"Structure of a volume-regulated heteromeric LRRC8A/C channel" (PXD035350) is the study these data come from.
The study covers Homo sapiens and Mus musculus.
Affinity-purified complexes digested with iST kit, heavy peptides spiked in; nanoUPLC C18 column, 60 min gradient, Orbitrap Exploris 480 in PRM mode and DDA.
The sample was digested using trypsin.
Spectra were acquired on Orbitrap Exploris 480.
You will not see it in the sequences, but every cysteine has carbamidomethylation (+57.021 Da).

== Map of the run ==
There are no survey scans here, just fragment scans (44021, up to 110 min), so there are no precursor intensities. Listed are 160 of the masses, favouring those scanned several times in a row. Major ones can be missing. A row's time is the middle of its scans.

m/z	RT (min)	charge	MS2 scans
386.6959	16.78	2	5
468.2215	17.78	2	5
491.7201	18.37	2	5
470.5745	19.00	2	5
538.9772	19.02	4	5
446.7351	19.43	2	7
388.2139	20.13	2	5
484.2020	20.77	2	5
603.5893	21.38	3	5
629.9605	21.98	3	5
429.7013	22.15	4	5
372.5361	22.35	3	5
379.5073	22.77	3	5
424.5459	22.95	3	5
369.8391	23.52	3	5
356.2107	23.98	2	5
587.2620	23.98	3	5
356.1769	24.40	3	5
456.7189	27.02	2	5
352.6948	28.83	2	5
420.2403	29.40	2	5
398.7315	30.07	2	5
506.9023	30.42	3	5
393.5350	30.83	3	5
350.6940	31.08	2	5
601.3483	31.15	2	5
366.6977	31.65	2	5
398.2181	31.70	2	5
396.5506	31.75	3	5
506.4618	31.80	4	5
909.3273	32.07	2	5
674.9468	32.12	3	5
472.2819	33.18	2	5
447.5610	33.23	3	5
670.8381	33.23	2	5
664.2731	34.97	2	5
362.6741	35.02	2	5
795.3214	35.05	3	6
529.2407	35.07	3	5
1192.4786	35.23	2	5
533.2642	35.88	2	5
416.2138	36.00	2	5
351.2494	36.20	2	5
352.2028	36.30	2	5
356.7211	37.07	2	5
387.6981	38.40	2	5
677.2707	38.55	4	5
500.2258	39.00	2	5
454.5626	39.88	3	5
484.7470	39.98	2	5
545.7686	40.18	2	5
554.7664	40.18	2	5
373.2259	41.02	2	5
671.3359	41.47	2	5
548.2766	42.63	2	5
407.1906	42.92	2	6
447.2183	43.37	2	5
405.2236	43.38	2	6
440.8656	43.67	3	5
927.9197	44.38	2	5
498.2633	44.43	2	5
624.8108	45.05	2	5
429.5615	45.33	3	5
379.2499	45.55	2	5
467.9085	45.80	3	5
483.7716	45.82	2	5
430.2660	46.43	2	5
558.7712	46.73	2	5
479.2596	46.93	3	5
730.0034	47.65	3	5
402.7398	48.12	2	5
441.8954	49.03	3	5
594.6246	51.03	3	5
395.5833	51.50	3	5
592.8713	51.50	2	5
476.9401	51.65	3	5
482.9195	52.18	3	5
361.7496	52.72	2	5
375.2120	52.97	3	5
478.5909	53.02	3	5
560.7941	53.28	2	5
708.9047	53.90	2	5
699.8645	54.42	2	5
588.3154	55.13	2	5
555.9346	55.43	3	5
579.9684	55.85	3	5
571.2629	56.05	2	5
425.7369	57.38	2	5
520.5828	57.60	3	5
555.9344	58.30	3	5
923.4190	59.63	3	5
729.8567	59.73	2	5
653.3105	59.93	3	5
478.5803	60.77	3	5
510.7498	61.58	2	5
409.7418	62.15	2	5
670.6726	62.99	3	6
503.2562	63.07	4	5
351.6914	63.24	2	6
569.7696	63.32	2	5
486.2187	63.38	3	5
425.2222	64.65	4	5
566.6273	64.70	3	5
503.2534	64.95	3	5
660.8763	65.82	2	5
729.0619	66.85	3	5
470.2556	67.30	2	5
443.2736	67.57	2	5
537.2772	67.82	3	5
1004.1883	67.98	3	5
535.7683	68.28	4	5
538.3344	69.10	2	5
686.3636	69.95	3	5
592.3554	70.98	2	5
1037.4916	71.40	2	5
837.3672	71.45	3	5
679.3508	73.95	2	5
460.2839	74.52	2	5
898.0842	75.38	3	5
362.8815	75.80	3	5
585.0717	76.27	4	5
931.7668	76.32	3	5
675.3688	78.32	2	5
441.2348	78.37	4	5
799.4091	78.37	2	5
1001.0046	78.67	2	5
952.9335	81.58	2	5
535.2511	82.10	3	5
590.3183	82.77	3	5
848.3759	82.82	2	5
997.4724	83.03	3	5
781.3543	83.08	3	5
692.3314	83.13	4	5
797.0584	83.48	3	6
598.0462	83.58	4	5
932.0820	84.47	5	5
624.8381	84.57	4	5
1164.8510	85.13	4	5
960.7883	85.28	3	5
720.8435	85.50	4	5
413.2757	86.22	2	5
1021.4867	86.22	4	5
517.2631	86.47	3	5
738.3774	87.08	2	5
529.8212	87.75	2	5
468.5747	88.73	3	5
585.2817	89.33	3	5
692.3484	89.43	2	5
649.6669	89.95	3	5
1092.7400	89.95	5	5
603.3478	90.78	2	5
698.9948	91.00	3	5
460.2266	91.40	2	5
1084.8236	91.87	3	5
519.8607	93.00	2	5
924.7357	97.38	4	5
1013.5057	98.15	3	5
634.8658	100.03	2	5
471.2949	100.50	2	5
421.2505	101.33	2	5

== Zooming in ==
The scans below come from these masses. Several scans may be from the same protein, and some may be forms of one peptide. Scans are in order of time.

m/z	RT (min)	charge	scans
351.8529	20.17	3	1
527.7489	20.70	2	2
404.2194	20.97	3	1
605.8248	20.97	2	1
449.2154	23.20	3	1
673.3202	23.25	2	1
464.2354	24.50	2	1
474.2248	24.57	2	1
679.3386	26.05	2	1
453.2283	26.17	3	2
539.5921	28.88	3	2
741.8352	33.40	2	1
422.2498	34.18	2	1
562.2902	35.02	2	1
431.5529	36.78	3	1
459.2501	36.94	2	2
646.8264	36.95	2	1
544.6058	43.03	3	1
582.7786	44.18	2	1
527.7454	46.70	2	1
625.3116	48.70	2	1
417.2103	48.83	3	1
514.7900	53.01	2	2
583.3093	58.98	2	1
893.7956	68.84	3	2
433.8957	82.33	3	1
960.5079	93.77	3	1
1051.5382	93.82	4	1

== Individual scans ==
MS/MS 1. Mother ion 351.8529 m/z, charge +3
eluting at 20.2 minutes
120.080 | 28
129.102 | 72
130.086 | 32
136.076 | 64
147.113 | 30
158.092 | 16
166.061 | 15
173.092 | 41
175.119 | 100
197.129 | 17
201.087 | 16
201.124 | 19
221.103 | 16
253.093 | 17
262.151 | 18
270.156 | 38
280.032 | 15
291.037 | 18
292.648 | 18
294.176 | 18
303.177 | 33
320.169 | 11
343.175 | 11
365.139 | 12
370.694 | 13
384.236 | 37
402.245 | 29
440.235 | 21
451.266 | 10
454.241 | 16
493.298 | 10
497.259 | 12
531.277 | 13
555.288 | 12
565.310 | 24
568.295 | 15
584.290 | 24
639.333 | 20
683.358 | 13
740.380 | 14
Peptide: AELTAQHQR
Estimated confidence: 0.99
Peak assignments:
- y1, 175.119
- a2, 173.092
- y2, 303.177
- y3, 440.235
- y5, 639.333
- y1-17, 158.092
- b2, 201.087
- y4, 568.295
- y6, 740.380
- y6^2, 370.694
- y5^2, 320.169

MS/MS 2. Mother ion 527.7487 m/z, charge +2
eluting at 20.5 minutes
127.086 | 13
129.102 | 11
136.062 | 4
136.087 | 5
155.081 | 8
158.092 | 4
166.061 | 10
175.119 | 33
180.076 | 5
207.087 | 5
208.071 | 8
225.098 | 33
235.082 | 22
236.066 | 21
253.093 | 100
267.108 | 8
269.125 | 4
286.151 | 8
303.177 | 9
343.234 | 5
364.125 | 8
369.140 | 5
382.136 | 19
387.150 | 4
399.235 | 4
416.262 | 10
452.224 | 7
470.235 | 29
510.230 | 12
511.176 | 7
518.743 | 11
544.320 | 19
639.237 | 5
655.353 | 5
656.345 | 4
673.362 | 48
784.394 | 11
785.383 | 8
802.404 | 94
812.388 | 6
Peptide: DHEEQLQR
Estimated confidence: 0.99
Peak assignments:
- b2, 253.093
- y6, 802.404
- y5, 673.362
- y1, 175.119
- a2, 225.098
- y7^2, 470.235
- b2-18, 235.082
- b3, 382.136
- y4, 544.320
- y6-18, 784.394
- prec-18^2, 518.743
- y3, 416.262
- y2, 303.177
- b3-18, 364.125
- y6-17, 785.383
- internal HE, 267.108
- y2-17, 286.151
- b4, 511.176
- internal EEQ-18, 369.140
- b5, 639.237
- y5-18, 655.353
- internal EEQ, 387.150
- y1-17, 158.092
- y3-17, 399.235

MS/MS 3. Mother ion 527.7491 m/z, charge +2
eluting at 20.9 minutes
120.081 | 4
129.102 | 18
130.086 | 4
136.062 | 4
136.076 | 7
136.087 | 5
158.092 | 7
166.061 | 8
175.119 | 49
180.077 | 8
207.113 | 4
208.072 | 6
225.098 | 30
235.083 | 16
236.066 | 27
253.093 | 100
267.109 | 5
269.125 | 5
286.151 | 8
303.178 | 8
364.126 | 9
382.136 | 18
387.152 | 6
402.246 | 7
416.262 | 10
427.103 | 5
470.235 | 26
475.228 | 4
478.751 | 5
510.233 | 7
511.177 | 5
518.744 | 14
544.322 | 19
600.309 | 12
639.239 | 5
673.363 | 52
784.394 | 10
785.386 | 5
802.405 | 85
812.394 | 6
The same precursor as scan 2 and at about the same time. Recurring here: that scan's b5, y1, y2, y3, y4, y5, y6 and y7^2.
Peptide: DHEEQLQR
Estimated confidence: 0.99
Peak assignments:
- b2, 253.093
- y6, 802.405
- y5, 673.363
- y1, 175.119
- a2, 225.098
- y7^2, 470.235
- y4, 544.322
- b3, 382.136
- b2-18, 235.083
- prec-18^2, 518.744
- y6-18, 784.394
- y3, 416.262
- b3-18, 364.126
- y2, 303.178
- y2-17, 286.151
- y1-17, 158.092
- internal EEQ, 387.152
- y6-17, 785.386
- internal HE, 267.109
- b5, 639.239
- b4, 511.177

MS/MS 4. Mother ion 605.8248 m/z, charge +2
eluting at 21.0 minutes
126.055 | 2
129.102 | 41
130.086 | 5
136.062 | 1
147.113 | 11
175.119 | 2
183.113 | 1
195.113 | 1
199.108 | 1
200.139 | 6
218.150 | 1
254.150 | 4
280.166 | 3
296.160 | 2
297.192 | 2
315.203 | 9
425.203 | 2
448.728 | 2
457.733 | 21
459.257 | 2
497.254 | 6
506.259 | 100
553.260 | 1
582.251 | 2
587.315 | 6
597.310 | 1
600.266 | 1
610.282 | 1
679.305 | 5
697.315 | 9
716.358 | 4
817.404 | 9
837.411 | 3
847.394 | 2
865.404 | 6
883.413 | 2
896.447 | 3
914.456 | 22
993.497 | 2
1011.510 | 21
Peptide: AKPPTEGAGSPAK
Estimated confidence: 0.99
Peak assignments:
- y11^2, 506.259
- y1-18, 129.102
- y10, 914.456
- y11, 1011.510
- y10^2, 457.733
- y1, 147.113
- y9, 817.404
- y3, 315.203
- b11^2, 497.254
- b2, 200.139
- y7, 587.315
- y1-17, 130.086
- y8, 716.358
- b3-17, 280.166
- b10, 896.447
- internal PPTE, 425.203
- y5, 459.257
- b11, 993.497
- b3, 297.192
- b10^2, 448.728
- internal PPT, 296.160
- internal PP, 195.113
- prec-17^2, 597.310
- internal PT, 199.108
- internal PPTEGA, 553.260
- y2, 218.150
- b2-17, 183.113

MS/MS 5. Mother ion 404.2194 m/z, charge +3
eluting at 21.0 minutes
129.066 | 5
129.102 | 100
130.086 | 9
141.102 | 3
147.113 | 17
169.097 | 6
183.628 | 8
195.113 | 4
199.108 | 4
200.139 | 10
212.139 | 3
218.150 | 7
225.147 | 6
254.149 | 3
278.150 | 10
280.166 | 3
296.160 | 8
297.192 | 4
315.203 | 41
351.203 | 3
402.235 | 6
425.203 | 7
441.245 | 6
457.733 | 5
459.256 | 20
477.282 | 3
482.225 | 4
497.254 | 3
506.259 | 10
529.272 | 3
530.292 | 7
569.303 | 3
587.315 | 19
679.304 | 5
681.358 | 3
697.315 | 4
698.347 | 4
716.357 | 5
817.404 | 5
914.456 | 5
The same neutral mass as scan 4, in a different charge state and at about the same time. The peaks in common include scan 4's y3, y5, y7, y8, y9, y10, y10^2 and y11^2.
Peptide: AKPPTEGAGSPAK
Estimated confidence: 0.99
Peak assignments:
- y1-18, 129.102
- y3, 315.203
- y5, 459.256
- y7, 587.315
- y1, 147.113
- b2, 200.139
- internal PPT-18, 278.150
- y11^2, 506.259
- y1-17, 130.086
- internal PPT, 296.160
- internal PPTE, 425.203
- y2, 218.150
- y6, 530.292
- internal PA, 169.097
- y4, 402.235
- y5-18, 441.245
- y8, 716.357
- y10^2, 457.733
- y9, 817.404
- internal GA, 129.066
- y10, 914.456
- internal PPTEG, 482.225
- y8-18, 698.347
- b3, 297.192
- internal PT, 199.108
- internal PP, 195.113
- internal PA-28, 141.102
- y7-18, 569.303
- b5-18, 477.282
- b11^2, 497.254
- b7, 681.358
- b3-17, 280.166

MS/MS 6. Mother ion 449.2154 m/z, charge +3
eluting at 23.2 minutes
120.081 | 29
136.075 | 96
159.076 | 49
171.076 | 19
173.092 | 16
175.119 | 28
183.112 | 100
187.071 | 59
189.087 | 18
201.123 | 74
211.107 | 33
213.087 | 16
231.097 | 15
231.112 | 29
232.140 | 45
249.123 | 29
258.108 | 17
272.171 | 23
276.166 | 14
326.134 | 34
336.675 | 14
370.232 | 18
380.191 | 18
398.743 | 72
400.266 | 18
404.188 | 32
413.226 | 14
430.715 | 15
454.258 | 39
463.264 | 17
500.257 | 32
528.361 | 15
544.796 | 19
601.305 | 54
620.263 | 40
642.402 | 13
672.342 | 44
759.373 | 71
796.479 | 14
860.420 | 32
Peptide: EVDAATSATSHTR
Estimated confidence: 0.99
Peak assignments:
- a2, 201.123
- y7, 759.373
- y5, 601.305
- y6, 672.342
- b3-18, 326.134
- b2-18, 211.107
- y8, 860.420
- y4, 500.257
- y1, 175.119
- y7^2, 380.191
- internal DAA, 258.108
- y8^2, 430.715
- y6^2, 336.675
- y3, 413.226
- y2, 276.166
Apparently also in the isolation window: EEYEGPNKKPR [z=3] - y2 272.171, y3 400.266, y4 528.361, y5 642.402, y7 796.479

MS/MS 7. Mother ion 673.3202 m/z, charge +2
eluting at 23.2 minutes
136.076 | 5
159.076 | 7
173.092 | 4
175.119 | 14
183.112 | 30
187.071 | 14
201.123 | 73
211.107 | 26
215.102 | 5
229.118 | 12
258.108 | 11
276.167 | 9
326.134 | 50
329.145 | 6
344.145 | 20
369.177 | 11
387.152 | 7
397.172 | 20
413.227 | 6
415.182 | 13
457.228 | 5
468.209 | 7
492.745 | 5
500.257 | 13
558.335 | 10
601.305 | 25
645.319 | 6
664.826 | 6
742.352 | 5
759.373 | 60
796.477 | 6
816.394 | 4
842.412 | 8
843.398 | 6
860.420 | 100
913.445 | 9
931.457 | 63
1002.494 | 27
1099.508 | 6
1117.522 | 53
The same neutral mass as scan 6, at another charge and at about the same time. Shared peaks include scan 6's y1, y2, y3, y4, y5, y7 and y8.
Peptide: EVDAATSATSHTR
Estimated confidence: 0.99
Peak assignments:
- y8, 860.420
- a2, 201.123
- y9, 931.457
- y7, 759.373
- y11, 1117.522
- b3-18, 326.134
- y10, 1002.494
- b2-18, 211.107
- y5, 601.305
- b4-18, 397.172
- b3, 344.145
- y1, 175.119
- internal DA, 187.071
- y4, 500.257
- b4, 415.182
- b2, 229.118
- internal DAA, 258.108
- y9-18, 913.445
- y2, 276.167
- y8-18, 842.412
- internal SA, 159.076
- b5-18, 468.209
- y11-18, 1099.508
- y8-17, 843.398
- y3, 413.227
- y9-18^2, 457.228
- y10-18^2, 492.745
- y7-17, 742.352
- internal VD, 215.102
- internal AT, 173.092

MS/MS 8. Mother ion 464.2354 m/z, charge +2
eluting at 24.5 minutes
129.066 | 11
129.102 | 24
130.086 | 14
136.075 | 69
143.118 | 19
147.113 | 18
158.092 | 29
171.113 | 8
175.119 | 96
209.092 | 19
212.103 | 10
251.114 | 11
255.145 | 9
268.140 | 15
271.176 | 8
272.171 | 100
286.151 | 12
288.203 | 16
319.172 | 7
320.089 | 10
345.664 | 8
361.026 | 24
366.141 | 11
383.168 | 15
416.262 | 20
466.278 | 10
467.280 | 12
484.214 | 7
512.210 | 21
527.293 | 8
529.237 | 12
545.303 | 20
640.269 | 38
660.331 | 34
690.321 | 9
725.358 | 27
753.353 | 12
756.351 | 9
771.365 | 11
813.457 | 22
Peptide: [-17.0265]-QRDEQLR
Estimated confidence: 0.99
Peak assignments:
- y1, 175.119
- b5, 640.269
- y5, 660.331
- y1-17, 158.092
- a6, 725.358
- b4, 512.210
- y4, 545.303
- y3, 416.262
- y2, 288.203
- b3, 383.168
- b2, 268.140
- b6, 753.353
- internal RDEQ, 529.237
- b2-17, 251.114
- b3-17, 366.141
- y4-18, 527.293
- y2-17, 271.176
- a4, 484.214

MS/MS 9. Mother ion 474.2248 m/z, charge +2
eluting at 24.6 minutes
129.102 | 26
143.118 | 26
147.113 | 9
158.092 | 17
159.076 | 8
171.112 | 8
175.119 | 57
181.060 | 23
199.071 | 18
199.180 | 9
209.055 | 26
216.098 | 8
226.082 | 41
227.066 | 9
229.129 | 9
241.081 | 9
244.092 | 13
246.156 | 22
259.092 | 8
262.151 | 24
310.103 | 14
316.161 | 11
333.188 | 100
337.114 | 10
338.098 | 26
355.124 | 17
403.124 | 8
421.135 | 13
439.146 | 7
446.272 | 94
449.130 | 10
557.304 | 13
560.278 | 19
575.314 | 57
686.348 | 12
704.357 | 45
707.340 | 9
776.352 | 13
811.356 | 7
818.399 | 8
Peptide: ENEELSAR
Estimated confidence: 0.99
Peak assignments:
- y3, 333.188
- y4, 446.272
- y1, 175.119
- y5, 575.314
- y6, 704.357
- b2-18, 226.082
- y2, 246.156
- y1-17, 158.092
- b3-18, 355.124
- b2, 244.092
- y5-18, 557.304
- y6-18, 686.348
- y3-17, 316.161
- y2-17, 229.129
- internal EE-18, 241.081
- b2-17, 227.066
- a2, 216.098
- internal EE, 259.092
- y7, 818.399
- internal SA, 159.076

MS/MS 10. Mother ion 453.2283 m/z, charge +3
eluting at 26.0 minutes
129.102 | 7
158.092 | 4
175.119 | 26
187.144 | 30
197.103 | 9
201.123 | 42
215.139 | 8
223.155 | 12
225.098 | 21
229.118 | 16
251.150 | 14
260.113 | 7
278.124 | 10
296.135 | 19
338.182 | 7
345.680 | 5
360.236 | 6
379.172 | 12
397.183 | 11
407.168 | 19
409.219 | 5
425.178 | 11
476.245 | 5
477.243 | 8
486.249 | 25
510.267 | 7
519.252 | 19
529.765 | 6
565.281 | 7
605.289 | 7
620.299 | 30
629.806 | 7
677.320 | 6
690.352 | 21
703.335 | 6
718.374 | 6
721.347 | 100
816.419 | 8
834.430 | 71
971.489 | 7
Peptide: VEASHLTTSQER
Estimated confidence: 0.99
Peak assignments:
- y6, 721.347
- y7, 834.430
- a2, 201.123
- internal LT-28, 187.144
- y5, 620.299
- y1, 175.119
- y8^2, 486.249
- internal SH, 225.098
- internal ASH, 296.135
- y4, 519.252
- b2, 229.118
- internal HL, 251.150
- internal HL-28, 223.155
- internal EASH, 425.178
- internal ASH-18, 278.124
- internal SH-28, 197.103
- y7-18, 816.419
- internal LT, 215.139
- y8-18^2, 477.243
- y10^2, 565.281
- internal SHL, 338.182
- y11^2, 629.806
- y8, 971.489
- y6-18, 703.335
- y9^2, 529.765
- internal ASHL, 409.219
- y1-17, 158.092

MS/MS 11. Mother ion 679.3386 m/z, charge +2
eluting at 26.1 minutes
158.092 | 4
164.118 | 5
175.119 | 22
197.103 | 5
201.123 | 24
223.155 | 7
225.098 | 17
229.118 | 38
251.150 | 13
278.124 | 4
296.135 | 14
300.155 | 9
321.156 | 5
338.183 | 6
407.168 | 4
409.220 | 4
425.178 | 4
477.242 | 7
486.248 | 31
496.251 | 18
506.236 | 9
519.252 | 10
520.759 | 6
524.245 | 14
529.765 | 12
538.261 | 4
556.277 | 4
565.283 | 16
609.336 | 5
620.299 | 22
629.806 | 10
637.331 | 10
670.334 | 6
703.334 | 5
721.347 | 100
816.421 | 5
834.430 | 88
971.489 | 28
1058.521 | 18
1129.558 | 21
Same neutral mass as scan 10, at another charge and at about the same time. Shared peaks include that scan's y5, y6, y7, y8, y8^2, y9^2, y10^2 and y11^2.
Peptide: VEASHLTTSQER
Estimated confidence: 0.99
Peak assignments:
- y6, 721.347
- y7, 834.430
- b2, 229.118
- y8^2, 486.248
- y8, 971.489
- a2, 201.123
- y5, 620.299
- y1, 175.119
- y10, 1129.558
- y9, 1058.521
- a5, 496.251
- internal SH, 225.098
- y10^2, 565.283
- internal ASH, 296.135
- b5, 524.245
- internal HL, 251.150
- y9^2, 529.765
- y11^2, 629.806
- y4, 519.252
- b6, 637.331
- b3, 300.155
- b5-18, 506.236
- y8-18^2, 477.242
- internal HL-28, 223.155
- prec-18^2, 670.334
- internal SHL, 338.183
- y9-18^2, 520.759
- a6, 609.336
- y7-18, 816.421
- y6-18, 703.334
- internal SH-28, 197.103
- y10-18^2, 556.277
- internal ASH-18, 278.124
- internal ASHL, 409.220
- internal EASH, 425.178
- y1-17, 158.092

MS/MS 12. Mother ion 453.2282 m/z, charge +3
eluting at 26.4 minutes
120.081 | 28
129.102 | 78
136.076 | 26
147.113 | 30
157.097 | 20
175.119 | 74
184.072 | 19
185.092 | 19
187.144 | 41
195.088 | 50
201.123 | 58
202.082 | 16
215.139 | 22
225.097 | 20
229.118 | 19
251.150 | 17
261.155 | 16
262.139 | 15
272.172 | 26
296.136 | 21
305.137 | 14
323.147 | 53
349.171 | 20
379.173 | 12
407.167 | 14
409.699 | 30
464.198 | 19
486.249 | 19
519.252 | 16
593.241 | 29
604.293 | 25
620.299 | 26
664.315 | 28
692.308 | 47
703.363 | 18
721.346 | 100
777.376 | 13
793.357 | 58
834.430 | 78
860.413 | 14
The same neutral mass as scan 11, at another charge and at about the same time. Recurring here: that scan's b2, y1, y4, y5, y6, y7 and y8^2.
Peptide: VEASHLTTSQER
Estimated confidence: 0.99
Peak assignments:
- y6, 721.346
- y7, 834.430
- y1, 175.119
- a2, 201.123
- y5, 620.299
- internal ASH, 296.136
- y8^2, 486.249
- b2, 229.118
- y4, 519.252

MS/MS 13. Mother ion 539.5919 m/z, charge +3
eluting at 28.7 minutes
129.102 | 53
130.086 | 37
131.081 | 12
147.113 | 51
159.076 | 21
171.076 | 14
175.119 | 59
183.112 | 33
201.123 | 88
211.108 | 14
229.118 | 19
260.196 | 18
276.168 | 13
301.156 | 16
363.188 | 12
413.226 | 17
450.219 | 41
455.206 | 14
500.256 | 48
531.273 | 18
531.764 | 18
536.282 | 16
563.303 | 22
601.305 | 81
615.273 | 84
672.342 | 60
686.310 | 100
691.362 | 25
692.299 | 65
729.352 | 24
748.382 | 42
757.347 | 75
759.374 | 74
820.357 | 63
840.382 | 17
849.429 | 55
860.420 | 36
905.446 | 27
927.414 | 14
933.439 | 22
Compared with scan 7, this peptide measures about 271.13 Da heavier. Shared peaks include scan 7's y1, y2, y3, y5, y7 and y8. Moved by the same mass: that scan's b3 to 615.273 (b5 here), b4 to 686.310 (b6 here).
Peptide: DREVDAATSATSHTR
Estimated confidence: 0.99
Peak assignments:
- b6, 686.310
- b5, 615.273
- y5, 601.305
- b7, 757.347
- y7, 759.374
- y6, 672.342
- y1, 175.119
- y8, 860.420
- a7, 729.352
- internal SA, 159.076
- y3, 413.226
- b8-18, 840.382
- y5^2, 301.156
- b9-18, 927.414
- y2, 276.168
- internal SA-28, 131.081
Apparently also in the isolation window: EVTGGAISSEK [z=2] - y1 147.113, b2 229.118, y3 363.188, y4 450.219, y5 563.303, y7 691.362, y8 748.382, y9 849.429

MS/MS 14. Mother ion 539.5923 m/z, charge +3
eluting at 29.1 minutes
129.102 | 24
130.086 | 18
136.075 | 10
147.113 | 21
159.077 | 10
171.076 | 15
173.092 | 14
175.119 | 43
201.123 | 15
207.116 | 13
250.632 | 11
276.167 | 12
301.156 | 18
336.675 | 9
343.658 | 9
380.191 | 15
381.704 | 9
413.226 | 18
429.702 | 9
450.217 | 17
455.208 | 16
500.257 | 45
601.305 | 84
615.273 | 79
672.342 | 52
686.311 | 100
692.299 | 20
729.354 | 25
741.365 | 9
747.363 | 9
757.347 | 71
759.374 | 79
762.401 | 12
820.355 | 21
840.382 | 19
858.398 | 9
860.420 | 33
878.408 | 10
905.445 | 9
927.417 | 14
Same precursor as scan 13 and at about the same time. Shared peaks include that scan's y1, y2, y3, y5, y5^2, y6, y7 and y8.
Peptide: DREVDAATSATSHTR
Estimated confidence: 0.99
Peak assignments:
- b6, 686.311
- y5, 601.305
- y7, 759.374
- b5, 615.273
- b7, 757.347
- y6, 672.342
- y4, 500.257
- y1, 175.119
- y8, 860.420
- a7, 729.354
- b8-18, 840.382
- y3, 413.226
- y5^2, 301.156
- y7^2, 380.191
- internal AT, 173.092
- b9-18, 927.417
- y3^2, 207.116
- y2, 276.167
- y4^2, 250.632
- internal SA, 159.077
- y7-18, 741.365
- b6^2, 343.658
- b8, 858.398
- b8^2, 429.702
- y6^2, 336.675

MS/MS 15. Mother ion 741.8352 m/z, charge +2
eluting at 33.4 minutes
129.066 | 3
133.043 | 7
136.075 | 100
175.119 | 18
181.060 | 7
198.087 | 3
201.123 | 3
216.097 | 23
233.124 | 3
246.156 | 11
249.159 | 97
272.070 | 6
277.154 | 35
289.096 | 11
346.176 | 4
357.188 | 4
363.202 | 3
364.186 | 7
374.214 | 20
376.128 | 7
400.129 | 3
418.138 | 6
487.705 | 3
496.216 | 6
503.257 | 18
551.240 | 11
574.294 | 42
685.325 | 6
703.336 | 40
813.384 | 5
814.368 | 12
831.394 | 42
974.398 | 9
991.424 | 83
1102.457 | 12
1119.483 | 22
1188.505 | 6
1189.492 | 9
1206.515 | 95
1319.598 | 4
Peptide: YLSQCQEAEQAR
Estimated confidence: 0.99
Peak assignments:
- immonium Y, 136.075
- a2, 249.159
- y10, 1206.515
- y8, 991.424
- y5, 574.294
- y7, 831.394
- y6, 703.336
- b2, 277.154
- internal SQ, 216.097
- y9, 1119.483
- y3, 374.214
- y4, 503.257
- y1, 175.119
- y7-17, 814.368
- y9-17, 1102.457
- y9-18^2, 551.240
- y2, 246.156
- internal QC, 289.096
- y10-17, 1189.492
- y8-17, 974.398
- b3, 364.186
- internal SQC, 376.128
- immonium C(cam), 133.043
- y6-18, 685.325
- y10-18, 1188.505
- y8^2, 496.216
- internal CQE, 418.138
- y7-18, 813.384
- y11, 1319.598
- b3-18, 346.176
- y3-17, 357.188
- y8-17^2, 487.705
- internal LS, 201.123
- internal SQ-18, 198.087
- internal CQE-18, 400.129

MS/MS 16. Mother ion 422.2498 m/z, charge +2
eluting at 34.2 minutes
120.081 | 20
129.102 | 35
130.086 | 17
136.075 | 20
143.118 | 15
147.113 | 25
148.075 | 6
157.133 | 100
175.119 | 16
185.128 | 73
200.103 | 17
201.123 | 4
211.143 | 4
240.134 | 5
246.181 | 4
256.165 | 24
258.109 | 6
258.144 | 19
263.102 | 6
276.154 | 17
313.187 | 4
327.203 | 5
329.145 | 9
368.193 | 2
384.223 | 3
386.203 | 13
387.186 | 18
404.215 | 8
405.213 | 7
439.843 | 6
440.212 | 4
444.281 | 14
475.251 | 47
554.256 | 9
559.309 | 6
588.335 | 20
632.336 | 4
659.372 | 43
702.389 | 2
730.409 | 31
Peptide: LAAIAQEK
Estimated confidence: 0.99
Peak assignments:
- a2, 157.133
- b2, 185.128
- y4, 475.251
- y6, 659.372
- y1-18, 129.102
- y7, 730.409
- y1, 147.113
- b3, 256.165
- y5, 588.335
- y2-18, 258.144
- y3-17, 387.186
- y1-17, 130.086
- internal AQ, 200.103
- y2, 276.154
- y3-18, 386.203
- internal AQE, 329.145
- y3, 404.215
- internal QE, 258.109
- internal AAIA, 327.203
- internal IAQ, 313.187
- internal AIAQ, 384.223

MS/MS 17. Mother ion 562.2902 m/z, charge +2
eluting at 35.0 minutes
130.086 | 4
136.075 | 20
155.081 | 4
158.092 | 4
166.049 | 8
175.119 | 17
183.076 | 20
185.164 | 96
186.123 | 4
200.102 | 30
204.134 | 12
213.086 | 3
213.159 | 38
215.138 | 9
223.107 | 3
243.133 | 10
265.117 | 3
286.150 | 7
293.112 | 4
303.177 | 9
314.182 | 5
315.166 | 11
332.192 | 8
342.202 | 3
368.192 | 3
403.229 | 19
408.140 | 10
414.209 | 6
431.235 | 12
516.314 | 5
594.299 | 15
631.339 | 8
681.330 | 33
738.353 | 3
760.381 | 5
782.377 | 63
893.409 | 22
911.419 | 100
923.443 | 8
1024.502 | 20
Peptide: VLETSYQQR
Estimated confidence: 0.99
Peak assignments:
- y7, 911.419
- a2, 185.164
- y6, 782.377
- b2, 213.159
- y5, 681.330
- y7-18, 893.409
- y8, 1024.502
- immonium Y, 136.075
- y1, 175.119
- y4, 594.299
- y3, 431.235
- internal LE, 243.133
- internal LE-28, 215.138
- y2, 303.177
- y2-17, 286.150
- y3-17, 414.209
- y1-17, 158.092
- b3, 342.202

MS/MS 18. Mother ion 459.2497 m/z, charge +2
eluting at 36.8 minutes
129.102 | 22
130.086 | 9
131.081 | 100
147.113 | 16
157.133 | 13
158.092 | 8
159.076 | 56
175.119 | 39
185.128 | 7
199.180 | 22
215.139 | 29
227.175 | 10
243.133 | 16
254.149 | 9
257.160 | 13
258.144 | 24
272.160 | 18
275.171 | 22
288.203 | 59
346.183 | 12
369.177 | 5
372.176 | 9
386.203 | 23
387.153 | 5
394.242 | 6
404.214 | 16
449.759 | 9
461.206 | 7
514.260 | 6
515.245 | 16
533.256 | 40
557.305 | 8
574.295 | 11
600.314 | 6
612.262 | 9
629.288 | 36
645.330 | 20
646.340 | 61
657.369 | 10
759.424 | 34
Peptide: SALLEEQK
Estimated confidence: 0.99
Peak assignments:
- a2, 131.081
- y5, 646.340
- b2, 159.076
- y4, 533.256
- y6, 759.424
- internal LE-28, 215.139
- y2-17, 258.144
- y3-18, 386.203
- y2, 275.171
- y1-18, 129.102
- internal LL-28, 199.180
- b3, 272.160
- y4-18, 515.245
- internal LE, 243.133
- y1, 147.113
- y3, 404.214
- y2-18, 257.160
- internal AL-28, 157.133
- internal LL, 227.175
- b3-18, 254.149
- internal LEE, 372.176
- y1-17, 130.086
- internal AL, 185.128
- internal EEQ, 387.153

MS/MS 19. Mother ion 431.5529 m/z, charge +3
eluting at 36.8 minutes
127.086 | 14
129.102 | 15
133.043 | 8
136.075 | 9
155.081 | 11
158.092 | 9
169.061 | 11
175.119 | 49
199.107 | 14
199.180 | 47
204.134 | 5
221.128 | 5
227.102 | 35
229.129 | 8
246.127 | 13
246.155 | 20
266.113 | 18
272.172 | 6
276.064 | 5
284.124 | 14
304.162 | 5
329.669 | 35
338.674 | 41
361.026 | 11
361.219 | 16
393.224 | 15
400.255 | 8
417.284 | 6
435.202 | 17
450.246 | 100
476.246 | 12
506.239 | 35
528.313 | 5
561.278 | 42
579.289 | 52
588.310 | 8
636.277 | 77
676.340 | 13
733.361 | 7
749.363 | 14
Peptide: KVTAQQMAMER
Estimated confidence: 0.99
Peak assignments:
- y1, 175.119
- y4, 506.239
- y3, 435.202
- y1-17, 158.092
- b4, 400.255
- y2, 304.162
- b5, 528.313
Apparently also in the isolation window: EGPEGFAR [z=2] - y2 246.155, b3 284.124, y3 393.224, y4 450.246, y5 579.289, y6 676.340, y7 733.361

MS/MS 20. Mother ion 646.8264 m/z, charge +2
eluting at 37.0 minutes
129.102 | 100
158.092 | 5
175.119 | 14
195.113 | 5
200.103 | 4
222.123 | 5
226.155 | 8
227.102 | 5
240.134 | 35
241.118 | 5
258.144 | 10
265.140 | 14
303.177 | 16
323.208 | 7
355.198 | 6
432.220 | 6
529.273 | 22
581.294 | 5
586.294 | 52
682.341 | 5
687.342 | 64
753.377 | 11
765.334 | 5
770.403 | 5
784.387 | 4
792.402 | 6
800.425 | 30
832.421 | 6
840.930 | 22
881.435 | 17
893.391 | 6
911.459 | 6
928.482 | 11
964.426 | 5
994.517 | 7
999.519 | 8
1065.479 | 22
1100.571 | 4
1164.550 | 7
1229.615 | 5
Peptide: KVTAQQMAMER
Estimated confidence: 0.90
Peak assignments:
- y9, 1065.479
- y1, 175.119
- y10, 1164.550
- y7, 893.391
- y8, 964.426
- y1-17, 158.092
- y6, 765.334
Apparently also in the isolation window: KEPPKEETAQLTGPEAGR [z=3] - b2 258.144, y3 303.177, b3 355.198, y4 432.220, y5 529.273, y6 586.294, y7 687.342, y8 800.425, y9 928.482, y10 999.519, y11 1100.571, y12 1229.615

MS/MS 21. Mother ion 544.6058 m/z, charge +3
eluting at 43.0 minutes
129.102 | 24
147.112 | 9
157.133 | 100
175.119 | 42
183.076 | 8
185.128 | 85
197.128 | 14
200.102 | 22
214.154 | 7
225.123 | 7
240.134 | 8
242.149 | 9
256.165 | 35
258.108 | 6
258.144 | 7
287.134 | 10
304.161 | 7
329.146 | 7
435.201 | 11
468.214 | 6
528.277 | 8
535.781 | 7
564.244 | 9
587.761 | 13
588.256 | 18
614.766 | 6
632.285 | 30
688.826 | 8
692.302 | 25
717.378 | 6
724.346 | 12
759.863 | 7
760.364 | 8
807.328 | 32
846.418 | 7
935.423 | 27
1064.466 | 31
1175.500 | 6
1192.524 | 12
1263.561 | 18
Against scan 16, the neutral mass is about 788.31 Da heavier. Recurring here: that scan's b2 and b3. Moved by the same mass: scan 16's y1 to 935.423 (y7 here), y2 to 1064.466 (y8 here), y3 to 1192.524 (y9 here), y4 to 1263.561 (y10 here).
Peptide: LAAIAQEKDQEMER
Estimated confidence: 0.99
Peak assignments:
- a2, 157.133
- b2, 185.128
- y1, 175.119
- b3, 256.165
- y6, 807.328
- y8, 1064.466
- y10^2, 632.285
- y7, 935.423
- y5, 692.302
- internal AQ, 200.102
- y9-17^2, 588.256
- y10, 1263.561
- y9-18^2, 587.761
- y12^2, 724.346
- y9, 1192.524
- y3, 435.201
- y2-17, 287.134
- y4, 564.244
- y13^2 M+1, 760.364
- y11^2, 688.826
- internal EK-18, 240.134
- y13^2, 759.863
- internal EK, 258.144
- internal AQE, 329.146
- y2, 304.161
- y9-17, 1175.500
- y7^2, 468.214
- internal QE, 258.108

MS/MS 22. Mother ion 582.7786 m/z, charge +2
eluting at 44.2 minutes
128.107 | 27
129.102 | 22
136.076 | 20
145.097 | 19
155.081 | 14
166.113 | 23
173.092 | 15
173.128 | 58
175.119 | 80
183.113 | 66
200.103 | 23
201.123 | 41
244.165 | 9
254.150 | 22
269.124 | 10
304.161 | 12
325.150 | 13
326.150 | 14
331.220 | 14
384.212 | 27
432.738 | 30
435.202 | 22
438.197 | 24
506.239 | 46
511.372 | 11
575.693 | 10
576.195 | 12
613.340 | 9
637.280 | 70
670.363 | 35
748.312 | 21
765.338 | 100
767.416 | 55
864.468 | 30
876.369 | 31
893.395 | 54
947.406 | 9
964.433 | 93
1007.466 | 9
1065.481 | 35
Against scan 19, this peptide measures about 128.09 Da lighter. Shared peaks include scan 19's y1, y2, y3 and y4.
Peptide: VTAQQMAMER
Estimated confidence: 0.99
Peak assignments:
- y6, 765.338
- y8, 964.433
- y1, 175.119
- y5, 637.280
- b2-18, 183.113
- a2, 173.128
- y7, 893.395
- y4, 506.239
- b2, 201.123
- y9, 1065.481
- y7-17, 876.369
- y7-18^2, 438.197
- internal AQ, 200.103
- b3-18, 254.150
- y3, 435.202
- y6-17, 748.312
- internal TA-28, 145.097
- internal TA, 173.092
- internal TA-18, 155.081
- y2, 304.161
- y8-17, 947.406
- a3, 244.165

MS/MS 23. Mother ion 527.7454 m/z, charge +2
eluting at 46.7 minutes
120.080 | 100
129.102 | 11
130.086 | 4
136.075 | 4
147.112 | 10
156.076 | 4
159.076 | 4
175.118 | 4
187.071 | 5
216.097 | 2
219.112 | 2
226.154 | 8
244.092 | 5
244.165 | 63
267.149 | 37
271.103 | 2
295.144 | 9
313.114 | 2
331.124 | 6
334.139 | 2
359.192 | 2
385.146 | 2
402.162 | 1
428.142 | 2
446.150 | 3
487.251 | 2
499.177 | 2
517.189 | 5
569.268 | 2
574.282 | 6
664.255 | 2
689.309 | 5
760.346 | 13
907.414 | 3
Peptide: FFADSGADPK
Estimated confidence: 0.99
Peak assignments:
- immonium F, 120.080
- y2, 244.165
- a2, 267.149
- y8, 760.346
- y1-18, 129.102
- y1, 147.112
- b2, 295.144
- y2-18, 226.154
- y6, 574.282
- internal ADSG, 331.124
- y7, 689.309
- internal GAD, 244.092
- internal AD, 187.071
- y1-17, 130.086
- internal AD-28, 159.076
- y9, 907.414
- y5, 487.251
- y3, 359.192
- internal FAD, 334.139
- internal FA, 219.112
- internal SGA, 216.097

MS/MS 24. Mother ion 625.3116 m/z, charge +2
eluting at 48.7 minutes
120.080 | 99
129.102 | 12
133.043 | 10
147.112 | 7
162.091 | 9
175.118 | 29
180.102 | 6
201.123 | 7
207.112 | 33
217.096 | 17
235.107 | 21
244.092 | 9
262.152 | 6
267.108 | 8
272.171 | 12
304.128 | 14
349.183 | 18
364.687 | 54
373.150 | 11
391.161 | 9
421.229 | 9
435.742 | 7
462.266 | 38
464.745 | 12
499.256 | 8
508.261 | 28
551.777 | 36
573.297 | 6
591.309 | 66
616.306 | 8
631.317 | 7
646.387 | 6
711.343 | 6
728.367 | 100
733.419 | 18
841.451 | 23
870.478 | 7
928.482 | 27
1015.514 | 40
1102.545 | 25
Peptide: FSSSLHELSSR
Estimated confidence: 0.99
Peak assignments:
- y6, 728.367
- immonium F, 120.080
- y5, 591.309
- y6^2, 364.687
- y9, 1015.514
- y4, 462.266
- y10^2, 551.777
- a2, 207.112
- y1, 175.118
- y9^2, 508.261
- y8, 928.482
- y10, 1102.545
- y7, 841.451
- b2, 235.107
- y3, 349.183
- b2-18, 217.096
- b3-18, 304.128
- y8^2, 464.745
- y7^2, 421.229
- b4-18, 391.161
- prec-18^2, 616.306
- y9-18^2, 499.256
- internal HE, 267.108
- internal SL, 201.123
- y5-18, 573.297
- y2, 262.152
- y6-17, 711.343

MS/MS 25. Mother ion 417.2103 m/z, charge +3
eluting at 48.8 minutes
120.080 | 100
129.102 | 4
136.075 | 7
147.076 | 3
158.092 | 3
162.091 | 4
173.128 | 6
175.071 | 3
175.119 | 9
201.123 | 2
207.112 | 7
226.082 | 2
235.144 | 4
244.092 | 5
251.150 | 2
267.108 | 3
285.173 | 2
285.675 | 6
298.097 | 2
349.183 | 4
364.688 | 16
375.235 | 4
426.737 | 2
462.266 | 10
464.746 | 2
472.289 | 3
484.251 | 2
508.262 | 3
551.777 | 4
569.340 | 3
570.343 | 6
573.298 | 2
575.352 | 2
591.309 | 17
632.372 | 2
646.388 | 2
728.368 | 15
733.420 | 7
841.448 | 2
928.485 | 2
Same neutral mass as scan 24, at another charge and at about the same time. The peaks in common include that scan's y5, y6, y6^2, y7, y8, y8^2, y9^2 and y10^2.
Peptide: FSSSLHELSSR
Estimated confidence: 0.99
Peak assignments:
- immonium F, 120.080
- y5, 591.309
- y6^2, 364.688
- y6, 728.368
- y4, 462.266
- y1, 175.119
- a2, 207.112
- internal SL-28, 173.128
- y10^2, 551.777
- y3, 349.183
- y9^2, 508.262
- internal SS, 175.071
- y1-17, 158.092
- internal SS-28, 147.076
- internal HE, 267.108
- y7, 841.448
- y5-18, 573.298
- internal SL, 201.123
- y8, 928.485
- y8^2, 464.746
- internal LH, 251.150
Apparently also in the isolation window: FACHSASLTVR [z=3] - y3 375.235, y5 575.352, y6 646.388, y7 733.420

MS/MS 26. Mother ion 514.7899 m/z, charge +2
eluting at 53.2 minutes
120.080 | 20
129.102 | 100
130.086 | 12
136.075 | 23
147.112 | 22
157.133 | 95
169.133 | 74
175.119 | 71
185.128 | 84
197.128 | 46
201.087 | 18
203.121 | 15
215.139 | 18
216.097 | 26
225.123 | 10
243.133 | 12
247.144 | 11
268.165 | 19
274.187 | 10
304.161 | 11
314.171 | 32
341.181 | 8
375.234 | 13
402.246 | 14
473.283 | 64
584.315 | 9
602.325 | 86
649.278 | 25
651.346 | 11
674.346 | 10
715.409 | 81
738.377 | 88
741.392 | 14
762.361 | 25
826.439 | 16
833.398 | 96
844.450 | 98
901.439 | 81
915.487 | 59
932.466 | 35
Peptide: LAELEAQVR
Estimated confidence: 0.99
Peak assignments:
- y7, 844.450
- a2, 157.133
- y5, 602.325
- b2, 185.128
- y6, 715.409
- y1, 175.119
- y4, 473.283
- y8, 915.487
- b3, 314.171
- internal EL-28, 215.139
- internal AE, 201.087
- y7-18, 826.439
- y3, 402.246
- internal EL, 243.133
- y2, 274.187
- internal EL-18, 225.123
- y5-18, 584.315
Apparently also in the isolation window: KYSFESIR [z=2] - y3 375.234, y5 651.346, y6 738.377, y7 901.439

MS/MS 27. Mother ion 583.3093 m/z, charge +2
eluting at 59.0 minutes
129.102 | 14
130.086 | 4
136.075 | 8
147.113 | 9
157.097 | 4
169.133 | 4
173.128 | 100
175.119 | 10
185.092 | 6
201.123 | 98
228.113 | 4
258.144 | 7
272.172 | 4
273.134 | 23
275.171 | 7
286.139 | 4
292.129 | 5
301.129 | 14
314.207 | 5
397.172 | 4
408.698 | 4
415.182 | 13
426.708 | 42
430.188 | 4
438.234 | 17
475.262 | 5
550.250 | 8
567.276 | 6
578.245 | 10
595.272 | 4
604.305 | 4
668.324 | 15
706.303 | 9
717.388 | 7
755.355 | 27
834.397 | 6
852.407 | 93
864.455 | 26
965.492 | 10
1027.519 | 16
Peptide: SLLPSTEYQK
Estimated confidence: 0.99
Peak assignments:
- a2, 173.128
- b2, 201.123
- y7, 852.407
- y7^2, 426.708
- y6, 755.355
- y3, 438.234
- y5, 668.324
- y1-18, 129.102
- internal PSTE, 415.182
- y8, 965.492
- internal PSTEY, 578.245
- y1, 147.113
- internal PSTEYQ, 706.303
- y4-17, 550.250
- immonium Y, 136.075
- y2-17, 258.144
- y2, 275.171
- y4, 567.276
- y7-18, 834.397
- internal PS, 185.092
- internal YQ, 292.129
- b3, 314.207
- internal PS-28, 157.097
- y1-17, 130.086
- internal PST, 286.139
Apparently also in the isolation window: HYFIEVNSR [z=2] - y1 175.119, b2 301.129, y4 475.262, y5 604.305, y6 717.388, y7 864.455, y8 1027.519

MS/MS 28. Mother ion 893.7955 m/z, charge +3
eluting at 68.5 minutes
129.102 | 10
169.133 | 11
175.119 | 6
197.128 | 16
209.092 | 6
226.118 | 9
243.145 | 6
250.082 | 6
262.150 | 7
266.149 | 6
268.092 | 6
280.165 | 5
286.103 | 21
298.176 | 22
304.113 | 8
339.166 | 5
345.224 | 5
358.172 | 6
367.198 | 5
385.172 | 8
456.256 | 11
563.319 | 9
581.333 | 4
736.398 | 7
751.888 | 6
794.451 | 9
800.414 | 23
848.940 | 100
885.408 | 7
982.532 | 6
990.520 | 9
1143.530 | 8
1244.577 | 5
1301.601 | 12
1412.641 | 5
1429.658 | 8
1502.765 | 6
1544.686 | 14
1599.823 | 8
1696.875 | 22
Peptide: ESSVPVTPSVPPPASQHSTPAGLPPSR
Estimated confidence: 0.90
Peak assignments:
- y17^2, 848.940
- y16^2, 800.414
- y17, 1696.875
- internal PVT, 298.176
- b3-18, 286.103
- internal VP, 197.128
- y4, 456.256
- internal VP-28, 169.133
- y8, 794.451
- y20^2, 990.520
- internal PAG, 226.118
- b3, 304.113
- y16, 1599.823
- b4-18, 385.172
- y2, 262.150
- y15, 1502.765
- y1, 175.119
- internal PPA, 266.149
- y15^2, 751.888
- y10, 982.532
- internal PVT-18, 280.165

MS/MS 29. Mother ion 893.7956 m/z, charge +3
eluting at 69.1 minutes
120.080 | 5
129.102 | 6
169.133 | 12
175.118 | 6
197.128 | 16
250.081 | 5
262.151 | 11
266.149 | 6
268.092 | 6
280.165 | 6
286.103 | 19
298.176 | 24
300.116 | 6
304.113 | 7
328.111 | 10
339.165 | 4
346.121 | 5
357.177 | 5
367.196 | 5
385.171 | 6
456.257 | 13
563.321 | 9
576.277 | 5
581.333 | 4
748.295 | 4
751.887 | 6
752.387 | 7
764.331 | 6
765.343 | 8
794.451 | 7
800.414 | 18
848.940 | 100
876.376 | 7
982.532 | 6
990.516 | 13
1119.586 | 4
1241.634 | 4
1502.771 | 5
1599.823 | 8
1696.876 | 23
Same precursor as scan 28. Recurring here: that scan's y10, y15, y15^2, y16, y16^2, y17, y17^2 and y20^2.
Peptide: ESSVPVTPSVPPPASQHSTPAGLPPSR
Estimated confidence: 0.90
Peak assignments:
- y17^2, 848.940
- internal PVT, 298.176
- y17, 1696.876
- b3-18, 286.103
- y16^2, 800.414
- internal VP, 197.128
- y4, 456.257
- y20^2, 990.516
- internal VP-28, 169.133
- y2, 262.151
- y16, 1599.823
- b3, 304.113
- y15^2 M+1, 752.387
- y8, 794.451
- b4-18, 385.171
- y10, 982.532
- y1, 175.118
- y15^2, 751.887
- internal PVT-18, 280.165
- internal PPA, 266.149
- y15, 1502.771
- internal STPA, 357.177
- internal PVTPSV, 581.333
- y11, 1119.586

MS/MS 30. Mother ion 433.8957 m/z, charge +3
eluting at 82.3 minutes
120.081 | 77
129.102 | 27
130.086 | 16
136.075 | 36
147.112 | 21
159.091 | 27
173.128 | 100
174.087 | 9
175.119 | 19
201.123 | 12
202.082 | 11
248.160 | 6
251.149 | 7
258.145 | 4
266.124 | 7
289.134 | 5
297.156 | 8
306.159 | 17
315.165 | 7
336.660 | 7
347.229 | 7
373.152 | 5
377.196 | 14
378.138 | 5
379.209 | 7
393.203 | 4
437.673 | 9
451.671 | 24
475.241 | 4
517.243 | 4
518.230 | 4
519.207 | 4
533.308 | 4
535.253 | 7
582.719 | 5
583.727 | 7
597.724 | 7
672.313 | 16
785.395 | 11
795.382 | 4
Peptide: SLNSIIHQMEK
Estimated confidence: 0.99
Peak assignments:
- a2, 173.128
- y1-18, 129.102
- y1, 147.112
- y1-17, 130.086
- y5, 672.313
- b2, 201.123
- y6, 785.395
- b3-18, 297.156
- internal IHQ, 379.209
- y4, 535.253
- y5^2, 336.660
- b3, 315.165
- y4-17, 518.230
- y4-18, 517.243
- y2-18, 258.145
- y6^2, 393.203

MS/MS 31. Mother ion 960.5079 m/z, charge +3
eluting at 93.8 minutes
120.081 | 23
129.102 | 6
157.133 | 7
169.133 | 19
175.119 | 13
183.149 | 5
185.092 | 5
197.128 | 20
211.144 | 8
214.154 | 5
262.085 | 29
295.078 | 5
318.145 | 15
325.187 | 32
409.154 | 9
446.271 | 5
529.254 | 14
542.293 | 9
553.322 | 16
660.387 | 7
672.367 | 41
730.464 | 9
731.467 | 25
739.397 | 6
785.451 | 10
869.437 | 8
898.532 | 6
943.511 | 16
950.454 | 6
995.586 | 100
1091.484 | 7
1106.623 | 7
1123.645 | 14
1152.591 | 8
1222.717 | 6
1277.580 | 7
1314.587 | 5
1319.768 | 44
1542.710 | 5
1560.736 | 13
Peptide: TCFPSTQKPTEPSVPVQPLLPESLAR
Estimated confidence: 0.99
Peak assignments:
- y9, 995.586
- y12, 1319.768
- y6, 672.367
- internal PVQ, 325.187
- b2, 262.085
- immonium F, 120.081
- internal VP, 197.128
- internal VP-28, 169.133
- y10-18^2, 553.322
- y10, 1123.645
- b14, 1560.736
- y1, 175.119
- y7, 785.451
- internal PSTQK, 542.293
- b3, 409.154
- internal PL, 211.144
- y10-17, 1106.623
- b11, 1277.580
- y12^2, 660.387
- y11, 1222.717
- y8, 898.532
- y4, 446.271
- internal PS, 185.092
- internal PL-28, 183.149
- b14-18, 1542.710

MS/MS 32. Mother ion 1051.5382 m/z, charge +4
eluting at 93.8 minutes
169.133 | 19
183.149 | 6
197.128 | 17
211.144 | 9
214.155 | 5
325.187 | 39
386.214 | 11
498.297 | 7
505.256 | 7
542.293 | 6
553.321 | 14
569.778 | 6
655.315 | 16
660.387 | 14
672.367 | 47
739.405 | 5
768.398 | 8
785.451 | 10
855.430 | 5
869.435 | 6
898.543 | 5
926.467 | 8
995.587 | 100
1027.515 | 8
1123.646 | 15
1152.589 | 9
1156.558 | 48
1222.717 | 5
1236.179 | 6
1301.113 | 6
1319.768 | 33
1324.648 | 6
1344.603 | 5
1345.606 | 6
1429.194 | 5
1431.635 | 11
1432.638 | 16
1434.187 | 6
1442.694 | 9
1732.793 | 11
Relative to scan 31, this peptide measures about 1323.62 Da heavier. Recurring here: that scan's y6, y7, y8, y9, y10, y11, y12 and y12^2. Shifted by that mass: that scan's b3 to 1732.793 (b17 here).
Peptide: RGTAPGDLSATEPATCFPSTQKPTEPSVPVQPLLPESLAR
Estimated confidence: 0.90
Peak assignments:
- y9, 995.587
- b12, 1156.558
- y6, 672.367
- internal PVQ, 325.187
- y12, 1319.768
- internal VP-28, 169.133
- internal VP, 197.128
- b7, 655.315
- y10, 1123.646
- y12^2, 660.387
- y10-18^2, 553.321
- b17, 1732.793
- b4, 386.214
- y7, 785.451
- internal PL, 211.144
- b28^2, 1442.694
- b8, 768.398
- b10, 926.467
- b11, 1027.515
- y9^2, 498.297
- b11-18^2, 505.256
- internal PSTQK, 542.293
- b28-17^2, 1434.187
- b14, 1324.648
- b25^2, 1301.113
- y23^2, 1236.179
- b12-18^2, 569.778
- internal PL-28, 183.149
- b9, 855.430
- y11, 1222.717
- y8, 898.543

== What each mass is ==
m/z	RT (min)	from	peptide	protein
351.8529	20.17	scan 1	AELTAQHQR	FBF1
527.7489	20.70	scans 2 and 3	DHEEQLQR	FBF1
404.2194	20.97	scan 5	AKPPTEGAGSPAK	FBF1
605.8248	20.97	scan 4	AKPPTEGAGSPAK	FBF1
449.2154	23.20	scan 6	EVDAATSATSHTR	FBF1
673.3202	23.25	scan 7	EVDAATSATSHTR	FBF1
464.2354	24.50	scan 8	[-17.0265]-QRDEQLR	FBF1
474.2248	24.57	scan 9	ENEELSAR	FBF1
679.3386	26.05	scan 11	VEASHLTTSQER	FBF1
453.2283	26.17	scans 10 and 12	VEASHLTTSQER	FBF1
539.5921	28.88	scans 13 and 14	DREVDAATSATSHTR	FBF1
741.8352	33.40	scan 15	YLSQCQEAEQAR	FBF1
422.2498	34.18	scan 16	LAAIAQEK	FBF1
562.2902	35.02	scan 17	VLETSYQQR	FBF1
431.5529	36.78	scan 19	KVTAQQMAMER	FBF1
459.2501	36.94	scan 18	SALLEEQK	FBF1
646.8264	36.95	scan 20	KVTAQQMAMER	FBF1
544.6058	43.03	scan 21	LAAIAQEKDQEMER	FBF1
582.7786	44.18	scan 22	VTAQQMAMER	FBF1
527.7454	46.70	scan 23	FFADSGADPK	FBF1
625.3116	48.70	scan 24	FSSSLHELSSR	FBF1
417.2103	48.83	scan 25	FSSSLHELSSR	FBF1
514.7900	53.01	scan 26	LAELEAQVR	FBF1
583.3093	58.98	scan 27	SLLPSTEYQK	FBF1
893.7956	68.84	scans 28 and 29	ESSVPVTPSVPPPASQHSTPAGLPPSR	FBF1
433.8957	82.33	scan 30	SLNSIIHQMEK	FBF1
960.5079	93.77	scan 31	TCFPSTQKPTEPSVPVQPLLPESLAR	FBF1
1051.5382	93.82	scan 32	RGTAPGDLSATEPATCFPSTQKPTEPSVPVQPLLPESLAR	FBF1

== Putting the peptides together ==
- Scans 1, 2, 3, 4, 5, 6, 7, 8, 9, 10, 11, 12, 13, 14, 15, 16, 17, 18, 19, 20, 21, 22, 23, 24, 25, 26, 27, 28, 29, 30, 31 and 32: 23 peptides of Fas-binding factor 1 (FBF1, Q8TES7). These scans cover residues 311-320, 367-406, 514-563, 590-598, 635-643, 650-678, 680-693, 708-715, 721-769, 775-781, 845-855 and 863-870 of its 1133 residues.